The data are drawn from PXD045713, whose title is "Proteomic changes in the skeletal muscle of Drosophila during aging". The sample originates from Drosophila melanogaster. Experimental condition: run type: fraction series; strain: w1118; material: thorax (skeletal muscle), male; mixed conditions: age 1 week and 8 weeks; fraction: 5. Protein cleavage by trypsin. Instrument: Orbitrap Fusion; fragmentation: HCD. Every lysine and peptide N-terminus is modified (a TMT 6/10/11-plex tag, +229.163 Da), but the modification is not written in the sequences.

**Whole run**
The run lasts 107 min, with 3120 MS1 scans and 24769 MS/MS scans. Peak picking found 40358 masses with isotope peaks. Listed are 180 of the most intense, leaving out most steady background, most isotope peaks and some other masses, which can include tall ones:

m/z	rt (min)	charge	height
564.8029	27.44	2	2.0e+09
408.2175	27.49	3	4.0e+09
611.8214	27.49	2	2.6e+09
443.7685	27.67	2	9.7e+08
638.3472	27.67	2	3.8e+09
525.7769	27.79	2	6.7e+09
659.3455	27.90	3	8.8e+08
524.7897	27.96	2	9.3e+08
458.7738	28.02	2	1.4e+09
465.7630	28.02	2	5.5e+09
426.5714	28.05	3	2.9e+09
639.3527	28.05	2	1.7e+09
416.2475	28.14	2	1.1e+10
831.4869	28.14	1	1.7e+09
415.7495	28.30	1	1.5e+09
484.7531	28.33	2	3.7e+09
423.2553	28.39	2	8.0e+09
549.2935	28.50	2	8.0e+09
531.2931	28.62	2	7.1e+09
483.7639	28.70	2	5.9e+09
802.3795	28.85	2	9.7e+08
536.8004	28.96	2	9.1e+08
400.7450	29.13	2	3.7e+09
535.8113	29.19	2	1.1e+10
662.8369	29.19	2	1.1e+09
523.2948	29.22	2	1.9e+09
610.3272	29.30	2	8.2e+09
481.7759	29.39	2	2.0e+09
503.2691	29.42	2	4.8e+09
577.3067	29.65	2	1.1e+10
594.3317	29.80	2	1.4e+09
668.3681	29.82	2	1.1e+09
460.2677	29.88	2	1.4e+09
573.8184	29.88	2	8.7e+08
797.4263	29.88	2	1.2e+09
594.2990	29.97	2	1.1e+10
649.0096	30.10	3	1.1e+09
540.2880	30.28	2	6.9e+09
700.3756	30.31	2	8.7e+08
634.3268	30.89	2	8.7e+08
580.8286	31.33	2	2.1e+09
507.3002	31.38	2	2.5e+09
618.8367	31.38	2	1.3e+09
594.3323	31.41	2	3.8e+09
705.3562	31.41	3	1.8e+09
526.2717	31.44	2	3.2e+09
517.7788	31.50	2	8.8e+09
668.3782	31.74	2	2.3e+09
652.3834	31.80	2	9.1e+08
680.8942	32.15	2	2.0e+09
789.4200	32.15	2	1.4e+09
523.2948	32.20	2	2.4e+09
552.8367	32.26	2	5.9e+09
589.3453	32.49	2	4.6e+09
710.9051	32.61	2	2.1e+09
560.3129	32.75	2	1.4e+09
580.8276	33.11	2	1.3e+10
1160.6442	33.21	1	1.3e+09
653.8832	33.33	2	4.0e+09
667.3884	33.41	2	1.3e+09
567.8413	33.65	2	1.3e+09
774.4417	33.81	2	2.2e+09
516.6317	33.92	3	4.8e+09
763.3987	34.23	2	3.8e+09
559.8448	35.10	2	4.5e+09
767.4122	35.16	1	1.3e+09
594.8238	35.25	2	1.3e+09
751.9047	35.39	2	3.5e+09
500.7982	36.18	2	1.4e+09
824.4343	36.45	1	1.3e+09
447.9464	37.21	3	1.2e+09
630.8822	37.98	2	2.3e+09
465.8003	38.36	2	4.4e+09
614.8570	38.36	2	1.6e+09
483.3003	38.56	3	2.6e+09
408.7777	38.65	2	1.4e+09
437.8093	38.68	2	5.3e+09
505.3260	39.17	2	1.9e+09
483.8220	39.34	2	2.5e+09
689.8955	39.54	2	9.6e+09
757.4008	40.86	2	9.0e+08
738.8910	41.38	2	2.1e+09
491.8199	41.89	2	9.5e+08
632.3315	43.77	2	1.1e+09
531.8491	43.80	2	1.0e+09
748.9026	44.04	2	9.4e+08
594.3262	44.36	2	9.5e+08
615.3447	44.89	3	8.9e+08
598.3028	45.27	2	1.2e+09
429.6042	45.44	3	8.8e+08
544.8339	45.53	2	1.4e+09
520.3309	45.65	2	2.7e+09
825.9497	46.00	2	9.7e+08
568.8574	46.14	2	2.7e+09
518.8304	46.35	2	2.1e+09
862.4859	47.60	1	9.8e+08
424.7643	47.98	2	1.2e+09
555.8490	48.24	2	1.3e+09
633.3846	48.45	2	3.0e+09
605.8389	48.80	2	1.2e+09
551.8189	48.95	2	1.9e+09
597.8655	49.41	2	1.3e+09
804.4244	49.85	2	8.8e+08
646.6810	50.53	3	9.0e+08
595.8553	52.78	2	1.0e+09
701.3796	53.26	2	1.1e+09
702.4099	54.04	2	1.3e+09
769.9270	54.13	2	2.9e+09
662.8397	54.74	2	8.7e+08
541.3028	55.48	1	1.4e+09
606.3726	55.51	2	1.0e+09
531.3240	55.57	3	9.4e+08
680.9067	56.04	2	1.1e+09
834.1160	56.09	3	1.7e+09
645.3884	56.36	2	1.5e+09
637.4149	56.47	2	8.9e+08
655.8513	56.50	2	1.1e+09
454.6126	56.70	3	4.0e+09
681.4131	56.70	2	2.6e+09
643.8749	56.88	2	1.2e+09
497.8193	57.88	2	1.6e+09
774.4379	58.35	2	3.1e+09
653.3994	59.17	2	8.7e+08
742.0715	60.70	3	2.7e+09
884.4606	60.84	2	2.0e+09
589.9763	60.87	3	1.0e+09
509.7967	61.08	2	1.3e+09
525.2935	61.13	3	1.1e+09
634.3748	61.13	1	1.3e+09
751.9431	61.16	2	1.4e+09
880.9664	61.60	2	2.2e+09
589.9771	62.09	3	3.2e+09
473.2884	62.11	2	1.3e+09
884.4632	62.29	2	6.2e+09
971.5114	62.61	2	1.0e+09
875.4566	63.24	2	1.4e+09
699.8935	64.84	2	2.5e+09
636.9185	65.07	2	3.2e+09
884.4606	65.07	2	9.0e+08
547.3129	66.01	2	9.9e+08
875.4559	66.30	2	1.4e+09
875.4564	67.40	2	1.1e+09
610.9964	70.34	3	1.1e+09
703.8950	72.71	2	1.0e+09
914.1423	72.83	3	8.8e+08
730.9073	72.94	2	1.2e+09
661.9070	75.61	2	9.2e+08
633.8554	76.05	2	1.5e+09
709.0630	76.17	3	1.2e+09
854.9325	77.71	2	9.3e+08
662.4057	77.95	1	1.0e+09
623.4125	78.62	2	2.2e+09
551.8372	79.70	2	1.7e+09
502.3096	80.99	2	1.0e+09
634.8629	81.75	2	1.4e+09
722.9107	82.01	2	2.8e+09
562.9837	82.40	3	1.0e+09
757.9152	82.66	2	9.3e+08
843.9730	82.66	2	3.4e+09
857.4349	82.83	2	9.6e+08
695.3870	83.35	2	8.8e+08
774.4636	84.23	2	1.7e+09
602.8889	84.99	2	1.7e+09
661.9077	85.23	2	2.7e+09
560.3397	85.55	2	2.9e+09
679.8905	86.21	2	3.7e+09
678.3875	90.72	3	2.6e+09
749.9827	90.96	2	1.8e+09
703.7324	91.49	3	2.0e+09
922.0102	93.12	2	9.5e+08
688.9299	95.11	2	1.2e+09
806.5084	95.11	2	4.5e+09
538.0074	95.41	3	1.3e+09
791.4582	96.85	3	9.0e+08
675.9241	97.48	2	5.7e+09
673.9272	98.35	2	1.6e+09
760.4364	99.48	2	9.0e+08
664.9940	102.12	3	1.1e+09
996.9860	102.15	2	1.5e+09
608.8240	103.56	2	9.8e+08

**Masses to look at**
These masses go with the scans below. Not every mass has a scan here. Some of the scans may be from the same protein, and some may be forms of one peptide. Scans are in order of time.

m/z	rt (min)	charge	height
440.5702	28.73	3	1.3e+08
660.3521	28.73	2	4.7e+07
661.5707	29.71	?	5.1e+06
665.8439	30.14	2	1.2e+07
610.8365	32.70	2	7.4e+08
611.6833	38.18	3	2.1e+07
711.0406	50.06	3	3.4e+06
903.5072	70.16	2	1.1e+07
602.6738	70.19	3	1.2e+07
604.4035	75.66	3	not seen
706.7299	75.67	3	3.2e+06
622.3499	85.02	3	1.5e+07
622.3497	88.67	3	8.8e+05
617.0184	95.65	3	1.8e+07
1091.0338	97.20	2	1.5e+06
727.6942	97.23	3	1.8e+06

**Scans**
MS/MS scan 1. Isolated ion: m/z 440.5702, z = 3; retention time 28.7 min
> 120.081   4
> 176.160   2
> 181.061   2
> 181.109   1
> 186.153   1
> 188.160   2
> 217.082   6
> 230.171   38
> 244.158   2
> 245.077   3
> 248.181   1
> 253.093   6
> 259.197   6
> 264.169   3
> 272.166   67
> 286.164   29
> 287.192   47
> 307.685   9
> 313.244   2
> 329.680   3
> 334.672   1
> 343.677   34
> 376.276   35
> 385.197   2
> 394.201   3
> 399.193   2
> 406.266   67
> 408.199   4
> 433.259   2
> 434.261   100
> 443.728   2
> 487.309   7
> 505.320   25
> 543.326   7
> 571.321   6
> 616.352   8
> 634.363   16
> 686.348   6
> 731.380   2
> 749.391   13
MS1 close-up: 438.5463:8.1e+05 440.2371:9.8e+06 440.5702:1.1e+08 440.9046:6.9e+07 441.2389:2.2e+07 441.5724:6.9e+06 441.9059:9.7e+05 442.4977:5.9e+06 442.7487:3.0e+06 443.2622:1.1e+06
Labelled peaks: 376.276 y_1 +K | 505.320 y_2 +E | 634.363 y_3 +E | 749.391 y_4 +D | 443.728 y_5++ +H | 287.192 b_1 +G | 434.261 b_2 +F | 571.321 b_3 +H | 286.164 b_3++ | 686.348 b_4 +D | 343.677 b_4++ | 408.199 b_5++ +E | 487.309 y_2-H2O | 244.158 y_2-H2O++ | 616.352 y_3-H2O | 731.380 y_4-H2O | 334.672 b_4-H2O++ | 399.193 b_5-H2O++ | 259.197 a_1 | 406.266 a_2 | 543.326 a_3 | 217.082 internal-DE-CO | 245.077 internal-DE | 253.093 internal-HD | 120.081 immonium F | 230.171 intact tag
Candidate sequences:
1) GFHDEEK (confidence 99%)

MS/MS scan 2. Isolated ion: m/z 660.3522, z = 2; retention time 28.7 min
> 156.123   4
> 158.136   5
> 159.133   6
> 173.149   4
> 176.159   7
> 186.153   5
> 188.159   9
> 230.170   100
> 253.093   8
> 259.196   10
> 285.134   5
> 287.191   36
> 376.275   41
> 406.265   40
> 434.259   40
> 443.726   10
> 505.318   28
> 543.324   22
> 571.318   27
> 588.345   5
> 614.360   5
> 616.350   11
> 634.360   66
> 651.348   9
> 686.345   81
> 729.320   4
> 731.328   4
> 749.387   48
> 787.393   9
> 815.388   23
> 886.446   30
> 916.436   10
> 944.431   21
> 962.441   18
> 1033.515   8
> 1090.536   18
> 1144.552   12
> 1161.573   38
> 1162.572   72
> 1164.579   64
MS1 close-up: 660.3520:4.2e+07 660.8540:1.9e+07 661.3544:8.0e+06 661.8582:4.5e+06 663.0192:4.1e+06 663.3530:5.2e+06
The same neutral mass as scan 1, at another charge and at about the same time. Recurring here: that scan's b_2, b_3, b_4, y_1, y_2, y_3, y_4 and y_5++.
Labelled peaks: 376.275 y_1 +K | 505.318 y_2 +E | 634.360 y_3 +E | 749.387 y_4 +D | 886.446 y_5 +H | 443.726 y_5++ | 1033.515 y_6 +F | 287.191 b_1 +G | 434.259 b_2 +F | 571.318 b_3 +H | 686.345 b_4 +D | 815.388 b_5 +E | 944.431 b_6 +E | 616.350 y_3-H2O | 259.196 a_1 | 406.265 a_2 | 543.324 a_3 | 787.393 a_5 | 916.436 a_6 | 651.348 precursor-H2O++ | 253.093 internal-HD | 285.134 internal-FH | 230.170 intact tag
Candidate sequences:
1) GFHDEEK (confidence 99%)

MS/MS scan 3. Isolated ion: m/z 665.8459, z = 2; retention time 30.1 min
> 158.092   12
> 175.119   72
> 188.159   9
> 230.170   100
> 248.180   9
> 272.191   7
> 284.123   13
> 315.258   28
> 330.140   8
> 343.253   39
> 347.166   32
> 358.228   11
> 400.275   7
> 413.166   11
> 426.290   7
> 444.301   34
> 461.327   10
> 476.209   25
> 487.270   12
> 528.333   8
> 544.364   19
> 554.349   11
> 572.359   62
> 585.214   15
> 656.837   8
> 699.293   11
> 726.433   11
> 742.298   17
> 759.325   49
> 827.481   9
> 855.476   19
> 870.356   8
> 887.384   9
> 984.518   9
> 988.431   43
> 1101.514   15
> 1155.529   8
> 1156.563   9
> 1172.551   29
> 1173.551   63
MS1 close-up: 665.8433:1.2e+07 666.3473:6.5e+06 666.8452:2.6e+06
Labelled peaks: 175.119 y_1 +R | 347.166 y_3 +GD | 476.209 y_4 +E | 759.325 y_7 +PGE | 887.384 y_8 +Q | 988.431 y_9 +T | 343.253 b_1 +L | 444.301 b_2 +T | 572.359 b_3 +Q | 726.433 b_5 +PG | 855.476 b_6 +E | 984.518 b_7 +E | 1156.563 b_9 +GD | 158.092 y_1-NH3 | 330.140 y_3-NH3 | 742.298 y_7-NH3 | 870.356 y_8-NH3 | 426.290 b_2-H2O | 554.349 b_3-H2O | 315.258 a_1 | 544.364 a_3 | 827.481 a_6 | 656.837 precursor-H2O++ | 284.123 internal-PGE | 413.166 internal-PGEE | 585.214 internal-PGEEGD | 230.170 intact tag
Candidate sequences:
1) LTQPGEEGDR (confidence 90%)

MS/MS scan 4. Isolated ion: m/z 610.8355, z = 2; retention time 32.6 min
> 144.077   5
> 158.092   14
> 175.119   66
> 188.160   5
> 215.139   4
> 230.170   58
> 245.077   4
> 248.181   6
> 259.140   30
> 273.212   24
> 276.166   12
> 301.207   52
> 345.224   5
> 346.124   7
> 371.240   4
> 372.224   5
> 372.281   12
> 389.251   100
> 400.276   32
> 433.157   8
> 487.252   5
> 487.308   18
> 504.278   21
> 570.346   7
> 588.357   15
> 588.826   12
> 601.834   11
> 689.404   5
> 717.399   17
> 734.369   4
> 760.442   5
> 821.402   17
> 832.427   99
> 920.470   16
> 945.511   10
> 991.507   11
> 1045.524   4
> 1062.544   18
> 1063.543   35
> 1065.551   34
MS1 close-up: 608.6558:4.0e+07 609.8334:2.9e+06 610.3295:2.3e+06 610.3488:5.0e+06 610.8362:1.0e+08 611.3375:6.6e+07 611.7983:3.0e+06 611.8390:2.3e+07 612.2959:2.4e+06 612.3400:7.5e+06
Labelled peaks: 175.119 y_1 +R | 276.166 y_2 +T | 389.251 y_3 +I | 504.278 y_4 +D | 734.369 y_6 +TE | 821.402 y_7 +S | 920.470 y_8 +V | 301.207 b_1 +A | 400.276 b_2 +V | 487.308 b_3 +S | 588.357 b_4 +T | 717.399 b_5 +E | 832.427 b_6 +D | 945.511 b_7 +I | 158.092 y_1-NH3 | 259.140 y_2-NH3 | 371.240 y_3-H2O | 372.224 y_3-NH3 | 487.252 y_4-NH3 | 570.346 b_4-H2O | 273.212 a_1 | 372.281 a_2 | 689.404 a_5 | 601.834 precursor-H2O++ | 215.139 internal-IT | 245.077 internal-ED | 346.124 internal-TED | 433.157 internal-STED | 230.170 intact tag
Candidate sequences:
1) AVSTEDITR (confidence 99%)

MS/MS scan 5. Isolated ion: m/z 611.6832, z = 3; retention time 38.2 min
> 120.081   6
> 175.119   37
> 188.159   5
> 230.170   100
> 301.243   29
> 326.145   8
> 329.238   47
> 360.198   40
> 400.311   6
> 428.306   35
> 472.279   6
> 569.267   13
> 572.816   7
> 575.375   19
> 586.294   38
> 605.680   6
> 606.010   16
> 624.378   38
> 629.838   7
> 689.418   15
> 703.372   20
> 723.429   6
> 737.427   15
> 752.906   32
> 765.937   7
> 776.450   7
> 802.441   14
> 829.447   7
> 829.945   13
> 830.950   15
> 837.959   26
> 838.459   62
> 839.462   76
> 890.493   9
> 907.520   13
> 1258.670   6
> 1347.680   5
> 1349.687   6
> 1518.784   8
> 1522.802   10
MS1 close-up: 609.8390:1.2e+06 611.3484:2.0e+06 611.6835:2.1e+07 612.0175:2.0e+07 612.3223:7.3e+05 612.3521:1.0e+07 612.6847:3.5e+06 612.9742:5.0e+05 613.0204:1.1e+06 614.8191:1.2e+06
Labelled peaks: 175.119 y_1 +R | 360.198 y_3 +GQ | 586.294 y_5 +PE | 472.279 y_6++ +K | 572.816 y_8++ +SN | 1258.670 y_9 +N | 629.838 y_9++ | 703.372 y_10++ +F | 752.906 y_11++ +V | 329.238 b_1 +V | 428.306 b_2 +V | 575.375 b_3 +F | 689.418 b_4 +N | 776.450 b_5 +S | 890.493 b_6 +N | 624.378 b_7++ +K | 737.427 b_9++ +PE | 765.937 b_10++ +G | 569.267 y_5-NH3 | 301.243 a_1 | 400.311 a_2 | 605.680 precursor-H2O+++ | 606.010 precursor-NH3+++ | 120.081 immonium F | 230.170 intact tag
Candidate sequences:
1) VVFNSNKPEGQR (confidence 99%)

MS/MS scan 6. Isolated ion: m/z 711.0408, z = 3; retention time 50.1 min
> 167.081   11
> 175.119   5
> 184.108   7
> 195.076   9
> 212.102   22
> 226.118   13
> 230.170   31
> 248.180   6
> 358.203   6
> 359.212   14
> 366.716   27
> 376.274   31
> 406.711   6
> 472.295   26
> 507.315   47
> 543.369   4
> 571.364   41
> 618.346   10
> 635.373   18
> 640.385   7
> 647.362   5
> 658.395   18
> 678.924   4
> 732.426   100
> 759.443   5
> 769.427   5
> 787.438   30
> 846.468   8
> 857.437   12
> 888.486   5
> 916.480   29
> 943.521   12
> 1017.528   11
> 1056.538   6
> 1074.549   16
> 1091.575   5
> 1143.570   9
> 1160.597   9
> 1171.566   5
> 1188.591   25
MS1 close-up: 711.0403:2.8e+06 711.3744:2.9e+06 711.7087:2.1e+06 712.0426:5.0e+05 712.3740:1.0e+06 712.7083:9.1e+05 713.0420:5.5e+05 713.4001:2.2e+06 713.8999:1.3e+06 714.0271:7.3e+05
Labelled peaks: 376.274 y_1 +K | 507.315 y_2 +M | 635.373 y_3 +Q | 732.426 y_4 +P | 366.716 y_4++ | 846.468 y_5 +N | 943.521 y_6 +P | 359.212 b_1 +E | 472.295 b_2 +L | 571.364 b_3 +V | 658.395 b_4 +S | 787.438 b_5 +E | 916.480 b_6 +E | 1017.528 b_7 +T | 1074.549 b_8 +G | 1188.591 b_9 +N | 618.346 y_3-NH3 | 358.203 y_4-NH3++ | 640.385 b_4-H2O | 769.427 b_5-H2O | 1056.538 b_8-H2O | 1171.566 b_9-NH3 | 543.369 a_3 | 759.443 a_5 | 888.486 a_6 | 1160.597 a_9 | 184.108 internal-NP-CO | 212.102 internal-NP | 226.118 internal-PQ | 230.170 intact tag
Candidate sequences:
1) ELVSEETGNPNPQMK (confidence 99%)

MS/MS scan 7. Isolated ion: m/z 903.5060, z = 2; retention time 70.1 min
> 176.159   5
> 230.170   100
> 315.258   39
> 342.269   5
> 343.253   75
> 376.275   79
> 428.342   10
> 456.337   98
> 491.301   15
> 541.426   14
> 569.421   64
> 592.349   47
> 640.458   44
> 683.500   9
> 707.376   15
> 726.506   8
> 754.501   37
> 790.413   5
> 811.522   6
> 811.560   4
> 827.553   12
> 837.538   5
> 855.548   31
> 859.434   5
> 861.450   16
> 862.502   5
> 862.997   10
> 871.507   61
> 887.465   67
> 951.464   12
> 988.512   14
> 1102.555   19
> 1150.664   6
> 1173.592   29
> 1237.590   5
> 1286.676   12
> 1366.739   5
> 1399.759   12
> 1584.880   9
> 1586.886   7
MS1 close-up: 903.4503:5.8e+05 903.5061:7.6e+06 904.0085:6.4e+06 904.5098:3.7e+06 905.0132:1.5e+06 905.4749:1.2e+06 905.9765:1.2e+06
Labelled peaks: 376.275 y_1 +K | 491.301 y_2 +D | 592.349 y_3 +T | 707.376 y_4 +D | 951.464 y_6 +PM[+15.9949] | 1237.590 y_9 +ANT | 343.253 b_1 +I | 456.337 b_2 +L | 569.421 b_3 +I | 640.458 b_4 +A | 754.501 b_5 +N | 855.548 b_6 +T | 790.413 y_5-CH4SO | 887.465 y_6-CH4SO | 988.512 y_7-CH4SO | 1102.555 y_8-CH4SO | 1173.592 y_9-CH4SO | 1286.676 y_10-CH4SO | 1399.759 y_11-CH4SO | 837.538 b_6-H2O | 1150.664 b_9-CH4SO | 1366.739 b_11-CH4SO | 315.258 a_1 | 428.342 a_2 | 541.426 a_3 | 726.506 a_5 | 827.553 a_6 | 871.507 precursor-CH4SO++ | 230.170 intact tag
Candidate sequences:
1) ILIANTPM[+15.9949]DTDK (confidence 99%)

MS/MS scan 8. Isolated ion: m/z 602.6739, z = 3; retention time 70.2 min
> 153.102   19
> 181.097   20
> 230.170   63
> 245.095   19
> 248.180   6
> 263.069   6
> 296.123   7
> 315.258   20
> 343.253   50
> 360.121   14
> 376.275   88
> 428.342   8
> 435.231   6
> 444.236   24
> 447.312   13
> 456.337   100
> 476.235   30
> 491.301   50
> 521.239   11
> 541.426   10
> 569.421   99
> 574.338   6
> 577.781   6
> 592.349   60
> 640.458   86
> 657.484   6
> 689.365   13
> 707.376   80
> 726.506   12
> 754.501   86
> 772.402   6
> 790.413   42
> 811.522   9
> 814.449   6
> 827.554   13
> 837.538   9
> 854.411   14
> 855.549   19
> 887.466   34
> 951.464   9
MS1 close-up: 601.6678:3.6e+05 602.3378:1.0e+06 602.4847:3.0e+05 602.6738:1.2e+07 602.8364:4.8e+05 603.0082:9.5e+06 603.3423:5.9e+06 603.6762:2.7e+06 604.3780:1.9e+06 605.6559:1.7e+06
The same neutral mass as scan 7, at another charge and at about the same time. Shared peaks include that scan's b_4, b_5, b_6, y_1, y_2, y_3, y_4 and y_6.
Labelled peaks: 376.275 y_1 +K | 491.301 y_2 +D | 592.349 y_3 +T | 707.376 y_4 +D | 854.411 y_5 +M[+15.9949] | 951.464 y_6 +P | 476.235 y_6++ | 343.253 b_1 +I | 456.337 b_2 +L | 569.421 b_3 +I | 640.458 b_4 +A | 754.501 b_5 +N | 855.549 b_6 +T | 574.338 y_3-H2O | 689.365 y_4-H2O | 790.413 y_5-CH4SO | 887.466 y_6-CH4SO | 444.236 y_6-CH4SO++ | 837.538 b_6-H2O | 315.258 a_1 | 428.342 a_2 | 541.426 a_3 | 726.506 a_5 | 827.554 a_6 | 245.095 internal-PM[+15.9949] | 263.069 internal-M[+15.9949]D | 360.121 internal-PM[+15.9949]D | 230.170 intact tag
Candidate sequences:
1) ILIANTPM[+15.9949]DTDK (confidence 99%)

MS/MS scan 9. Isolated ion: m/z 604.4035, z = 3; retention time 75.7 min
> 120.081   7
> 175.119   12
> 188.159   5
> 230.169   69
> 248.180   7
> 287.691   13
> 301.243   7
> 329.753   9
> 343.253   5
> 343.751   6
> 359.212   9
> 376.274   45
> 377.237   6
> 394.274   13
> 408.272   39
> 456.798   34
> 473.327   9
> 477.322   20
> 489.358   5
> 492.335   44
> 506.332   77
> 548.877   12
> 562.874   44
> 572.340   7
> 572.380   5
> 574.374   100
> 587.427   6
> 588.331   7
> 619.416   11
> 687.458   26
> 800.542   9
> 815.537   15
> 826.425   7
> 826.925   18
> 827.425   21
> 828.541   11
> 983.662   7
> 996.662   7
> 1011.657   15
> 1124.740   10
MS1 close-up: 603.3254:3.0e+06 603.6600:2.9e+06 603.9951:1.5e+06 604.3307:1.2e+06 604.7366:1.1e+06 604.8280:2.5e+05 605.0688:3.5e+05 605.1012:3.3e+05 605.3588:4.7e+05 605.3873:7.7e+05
Labelled peaks: 376.274 y_1 +K | 477.322 y_2 +T | 574.374 y_3 +P | 287.691 y_3++ | 687.458 y_4 +L | 800.542 y_5 +I | 996.662 y_7 +PV | 587.427 b_1 +K | 343.751 b_2++ +V | 815.537 b_3 +E | 408.272 b_3++ | 456.798 b_4++ +P | 1011.657 b_5 +V | 506.332 b_5++ | 1124.740 b_6 +I | 562.874 b_6++ | 619.416 b_7++ +L | 983.662 a_5 | 230.169 intact tag
Candidate sequences:
1) KVEPVILPTK (confidence 99%)

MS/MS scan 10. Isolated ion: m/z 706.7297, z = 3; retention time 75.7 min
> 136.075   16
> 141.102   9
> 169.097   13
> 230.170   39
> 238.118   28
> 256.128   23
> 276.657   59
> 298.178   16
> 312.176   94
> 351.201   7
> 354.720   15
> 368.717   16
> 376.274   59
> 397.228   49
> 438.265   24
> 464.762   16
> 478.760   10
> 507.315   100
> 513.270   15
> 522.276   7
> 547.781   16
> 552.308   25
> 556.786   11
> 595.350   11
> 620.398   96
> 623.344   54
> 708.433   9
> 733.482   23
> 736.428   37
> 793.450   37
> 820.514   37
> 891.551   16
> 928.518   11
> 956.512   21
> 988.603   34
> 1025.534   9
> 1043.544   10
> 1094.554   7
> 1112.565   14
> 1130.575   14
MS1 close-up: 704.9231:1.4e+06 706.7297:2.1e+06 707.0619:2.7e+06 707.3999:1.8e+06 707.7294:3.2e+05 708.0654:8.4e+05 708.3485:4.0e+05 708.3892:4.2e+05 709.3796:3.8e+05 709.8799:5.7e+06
Labelled peaks: 376.274 y_1 +K | 507.315 y_2 +M | 620.398 y_3 +I | 733.482 y_4 +I | 820.514 y_5 +S | 891.551 y_6 +A | 988.603 y_7 +P | 438.265 b_2 +AH | 552.308 b_3 +N | 276.657 b_3++ | 623.344 b_4 +A | 312.176 b_4++ | 736.428 b_5 +I | 368.717 b_5++ | 793.450 b_6 +G | 397.228 b_6++ | 956.512 b_7 +Y | 478.760 b_7++ | 1043.544 b_8 +S | 522.276 b_8++ | 1130.575 b_9 +S | 1025.534 b_8-H2O | 513.270 b_8-H2O++ | 1112.565 b_9-H2O | 556.786 b_9-H2O++ | 595.350 a_4 | 708.433 a_5 | 928.518 a_7 | 141.102 internal-PA-CO | 169.097 internal-PA | 238.118 internal-SPA-H2O | 256.128 internal-SPA | 136.075 immonium Y | 230.170 intact tag
Candidate sequences:
1) AHNAIGYSSPASIIMK (confidence 99%)

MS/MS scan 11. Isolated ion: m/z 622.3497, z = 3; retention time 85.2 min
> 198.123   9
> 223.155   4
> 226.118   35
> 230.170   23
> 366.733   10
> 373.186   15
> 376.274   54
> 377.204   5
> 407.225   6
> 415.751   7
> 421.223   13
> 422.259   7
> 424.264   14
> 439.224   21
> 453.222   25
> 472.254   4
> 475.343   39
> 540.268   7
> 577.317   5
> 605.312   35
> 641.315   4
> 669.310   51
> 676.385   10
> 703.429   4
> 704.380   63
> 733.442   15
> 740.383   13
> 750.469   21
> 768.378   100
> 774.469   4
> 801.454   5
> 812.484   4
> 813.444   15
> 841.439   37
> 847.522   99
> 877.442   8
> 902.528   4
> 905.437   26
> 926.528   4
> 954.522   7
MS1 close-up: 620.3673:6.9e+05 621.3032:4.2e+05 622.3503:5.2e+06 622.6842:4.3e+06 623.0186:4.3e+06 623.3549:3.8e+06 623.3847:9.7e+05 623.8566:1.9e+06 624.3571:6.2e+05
Labelled peaks: 376.274 y_1 +K | 475.343 y_2 +V | 750.469 y_4 +QF | 847.522 y_5 +P | 424.264 y_5++ | 377.204 b_1 +M[+15.9949] | 540.268 b_2 +Y | 669.310 b_3 +E | 768.378 b_4 +V | 905.437 b_5 +H | 453.222 b_5++ | 733.442 y_4-NH3 | 415.751 y_5-NH3++ | 605.312 b_3-CH4SO | 704.380 b_4-CH4SO | 841.439 b_5-CH4SO | 954.522 b_6-CH4SO | 641.315 a_3 | 740.383 a_4 | 877.442 a_5 | 198.123 internal-PQ-CO | 226.118 internal-PQ | 373.186 internal-PQF | 472.254 internal-PQFV | 230.170 intact tag
Candidate sequences:
1) M[+15.9949]YEVHIPQFVK (confidence 99%)

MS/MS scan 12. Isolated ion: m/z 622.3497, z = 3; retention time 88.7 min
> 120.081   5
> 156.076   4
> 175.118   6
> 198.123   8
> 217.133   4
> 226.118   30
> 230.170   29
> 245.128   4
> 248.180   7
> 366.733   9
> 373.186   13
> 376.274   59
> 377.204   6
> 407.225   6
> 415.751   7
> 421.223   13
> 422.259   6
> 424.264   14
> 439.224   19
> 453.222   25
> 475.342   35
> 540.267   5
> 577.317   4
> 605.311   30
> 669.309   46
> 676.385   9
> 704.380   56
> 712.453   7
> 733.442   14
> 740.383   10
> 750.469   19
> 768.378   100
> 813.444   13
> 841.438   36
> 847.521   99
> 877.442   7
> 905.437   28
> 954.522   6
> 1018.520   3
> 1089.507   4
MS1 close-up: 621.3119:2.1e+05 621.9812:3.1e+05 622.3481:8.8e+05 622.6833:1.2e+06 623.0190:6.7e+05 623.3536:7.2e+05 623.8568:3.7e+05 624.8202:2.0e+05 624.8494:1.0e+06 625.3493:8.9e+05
Same precursor as scan 11, but 4 min later. Shared peaks include that scan's b_4, b_5, b_5++, y_1, y_2, y_4, y_5 and y_5++.
Labelled peaks: 376.274 y_1 +K | 475.342 y_2 +V | 750.469 y_4 +QF | 847.521 y_5 +P | 424.264 y_5++ | 377.204 b_1 +M[+15.9949] | 540.267 b_2 +Y | 669.309 b_3 +E | 768.378 b_4 +V | 905.437 b_5 +H | 453.222 b_5++ | 1018.520 b_6 +I | 733.442 y_4-NH3 | 415.751 y_5-NH3++ | 605.311 b_3-CH4SO | 704.380 b_4-CH4SO | 841.438 b_5-CH4SO | 954.522 b_6-CH4SO | 740.383 a_4 | 877.442 a_5 | 198.123 internal-PQ-CO | 226.118 internal-PQ | 373.186 internal-PQF | 120.081 immonium F | 230.170 intact tag
Candidate sequences:
1) M[+15.9949]YEVHIPQFVK (confidence 99%)

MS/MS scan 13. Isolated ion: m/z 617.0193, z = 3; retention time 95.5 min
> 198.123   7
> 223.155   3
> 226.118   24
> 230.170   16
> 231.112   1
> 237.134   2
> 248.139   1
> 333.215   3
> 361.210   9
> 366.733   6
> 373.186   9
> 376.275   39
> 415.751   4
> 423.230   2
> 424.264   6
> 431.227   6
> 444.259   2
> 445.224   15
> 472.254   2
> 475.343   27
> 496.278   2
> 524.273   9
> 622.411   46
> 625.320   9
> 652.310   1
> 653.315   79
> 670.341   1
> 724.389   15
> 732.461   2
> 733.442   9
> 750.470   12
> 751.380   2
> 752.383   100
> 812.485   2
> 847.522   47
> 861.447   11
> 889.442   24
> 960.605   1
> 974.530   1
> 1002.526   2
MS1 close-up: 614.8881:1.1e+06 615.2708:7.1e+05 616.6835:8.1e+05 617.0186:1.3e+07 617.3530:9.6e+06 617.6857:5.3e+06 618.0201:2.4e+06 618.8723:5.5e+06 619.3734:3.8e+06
Compared with scan 11, the neutral mass is about 15.99 Da lighter. The peaks in common include that scan's y_1, y_2, y_4, y_5 and y_5++. Moved by the same mass: that scan's b_1 to 361.210, b_2 to 524.273, b_3 to 653.315, b_4 to 752.383, b_5 to 889.442.
Labelled peaks: 376.275 y_1 +K | 475.343 y_2 +V | 622.411 y_3 +F | 750.470 y_4 +Q | 847.522 y_5 +P | 424.264 y_5++ | 960.605 y_6 +I | 361.210 b_1 +M | 524.273 b_2 +Y | 653.315 b_3 +E | 752.383 b_4 +V | 889.442 b_5 +H | 445.224 b_5++ | 1002.526 b_6 +I | 732.461 y_4-H2O | 733.442 y_4-NH3 | 415.751 y_5-NH3++ | 333.215 a_1 | 496.278 a_2 | 625.320 a_3 | 724.389 a_4 | 861.447 a_5 | 974.530 a_6 | 198.123 internal-PQ-CO | 226.118 internal-PQ | 237.134 internal-VH | 373.186 internal-PQF | 472.254 internal-PQFV | 230.170 intact tag
Candidate sequences:
1) MYEVHIPQFVK (confidence 99%)

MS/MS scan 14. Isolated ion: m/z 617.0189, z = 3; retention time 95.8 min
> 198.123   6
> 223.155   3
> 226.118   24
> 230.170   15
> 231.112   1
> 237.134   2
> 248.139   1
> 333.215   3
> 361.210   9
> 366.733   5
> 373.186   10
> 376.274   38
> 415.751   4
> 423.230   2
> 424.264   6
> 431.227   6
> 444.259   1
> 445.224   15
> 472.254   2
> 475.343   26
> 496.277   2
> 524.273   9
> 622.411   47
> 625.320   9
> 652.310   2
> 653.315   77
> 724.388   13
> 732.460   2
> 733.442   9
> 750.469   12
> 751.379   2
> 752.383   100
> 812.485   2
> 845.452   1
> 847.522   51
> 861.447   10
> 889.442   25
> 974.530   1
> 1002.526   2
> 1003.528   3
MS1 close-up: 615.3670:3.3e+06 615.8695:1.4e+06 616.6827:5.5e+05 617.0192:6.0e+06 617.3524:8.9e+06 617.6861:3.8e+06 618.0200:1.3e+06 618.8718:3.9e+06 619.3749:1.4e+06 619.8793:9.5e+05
The same precursor as scan 13 and at about the same time. The peaks in common include that scan's b_5++, b_6, y_1, y_2, y_3, y_4, y_5 and y_5++.
Labelled peaks: 376.274 y_1 +K | 475.343 y_2 +V | 622.411 y_3 +F | 750.469 y_4 +Q | 847.522 y_5 +P | 424.264 y_5++ | 361.210 b_1 +M | 524.273 b_2 +Y | 653.315 b_3 +E | 752.383 b_4 +V | 889.442 b_5 +H | 445.224 b_5++ | 1002.526 b_6 +I | 732.460 y_4-H2O | 733.442 y_4-NH3 | 415.751 y_5-NH3++ | 333.215 a_1 | 496.277 a_2 | 625.320 a_3 | 724.388 a_4 | 861.447 a_5 | 974.530 a_6 | 198.123 internal-PQ-CO | 226.118 internal-PQ | 237.134 internal-VH | 373.186 internal-PQF | 472.254 internal-PQFV | 230.170 intact tag | 1003.528 b_6 isotope
Candidate sequences:
1) MYEVHIPQFVK (confidence 99%)

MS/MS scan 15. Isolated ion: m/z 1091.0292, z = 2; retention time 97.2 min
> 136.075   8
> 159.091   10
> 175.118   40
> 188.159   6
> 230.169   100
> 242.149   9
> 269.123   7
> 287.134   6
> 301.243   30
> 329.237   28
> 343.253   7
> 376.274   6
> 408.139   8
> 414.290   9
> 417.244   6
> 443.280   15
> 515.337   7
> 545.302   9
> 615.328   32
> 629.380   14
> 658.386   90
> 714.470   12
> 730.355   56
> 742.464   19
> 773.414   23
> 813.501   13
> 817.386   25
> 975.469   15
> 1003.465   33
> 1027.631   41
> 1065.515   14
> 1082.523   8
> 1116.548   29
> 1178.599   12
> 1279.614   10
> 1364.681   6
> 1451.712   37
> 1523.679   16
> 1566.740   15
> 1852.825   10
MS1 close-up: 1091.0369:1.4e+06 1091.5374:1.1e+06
Labelled peaks: 175.118 y_1 +R | 417.244 y_3 +LE | 545.302 y_4 +Q | 658.386 y_5 +I | 773.414 y_6 +D | 1065.515 y_8 +YE | 1178.599 y_9 +L | 1364.681 y_10 +W | 1451.712 y_11 +S | 1566.740 y_12 +D | 1852.825 y_15 +NGD | 329.237 b_1 +V | 443.280 b_2 +N | 615.328 b_4 +GD | 730.355 b_5 +D | 817.386 b_6 +S | 1003.465 b_7 +W | 1116.548 b_8 +L | 1279.614 b_9 +Y | 1523.679 b_11 +ED | 287.134 y_2-NH3 | 301.243 a_1 | 975.469 a_7 | 1082.523 precursor-NH3++ | 242.149 internal-IQ | 408.139 internal-YED | 136.075 immonium Y | 159.091 immonium W | 230.169 intact tag
Candidate sequences:
1) VNGDDSWLYEDIQLER (confidence 90%)

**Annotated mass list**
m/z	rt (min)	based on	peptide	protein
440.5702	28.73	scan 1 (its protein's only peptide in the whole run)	GFHDEEK	GH17980p (Q9VGF1) (rests on one peptide)
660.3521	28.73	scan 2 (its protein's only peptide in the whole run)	GFHDEEK	GH17980p (Q9VGF1) (rests on one peptide)
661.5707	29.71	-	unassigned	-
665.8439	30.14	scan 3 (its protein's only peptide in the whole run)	LTQPGEEGDR	Uncharacterized protein, isoform B (A0A0B4KGX8) (rests on one peptide)
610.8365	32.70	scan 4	AVSTEDITR	dlg1
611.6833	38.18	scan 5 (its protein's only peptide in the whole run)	VVFNSNKPEGQR	NT5E-2 (rests on one peptide)
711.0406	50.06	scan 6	ELVSEETGNPNPQMK	mRpS34
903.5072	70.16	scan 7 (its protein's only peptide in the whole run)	ILIANTPM[+15.9949]DTDK	CCT2 (rests on one peptide)
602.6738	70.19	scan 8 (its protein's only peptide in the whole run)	ILIANTPM[+15.9949]DTDK	CCT2 (rests on one peptide)
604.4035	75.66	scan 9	KVEPVILPTK	mRpS34
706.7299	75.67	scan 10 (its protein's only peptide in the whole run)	AHNAIGYSSPASIIMK	Fas2 (rests on one peptide)
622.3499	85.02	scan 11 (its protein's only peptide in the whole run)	M[+15.9949]YEVHIPQFVK	FI19804p1 (I0E2K0) (rests on one peptide)
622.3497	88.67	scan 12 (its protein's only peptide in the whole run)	M[+15.9949]YEVHIPQFVK	FI19804p1 (I0E2K0) (rests on one peptide)
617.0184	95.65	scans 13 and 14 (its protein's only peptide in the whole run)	MYEVHIPQFVK	FI19804p1 (I0E2K0) (rests on one peptide)
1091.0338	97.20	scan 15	VNGDDSWLYEDIQLER	dlg1
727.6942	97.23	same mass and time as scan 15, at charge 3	VNGDDSWLYEDIQLER	dlg1

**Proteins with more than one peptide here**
- Scans 4 and 15: 2 peptides of Disks large 1 tumor suppressor protein (dlg1, P31007). These scans cover residues 206-221 and 494-502 of its 970 residues.
- Scans 6 and 9: 2 peptides of Mitochondrial ribosomal protein S34 (mRpS34, Q9VV39). These scans cover residues 113-122 and 131-145 of its 188 residues.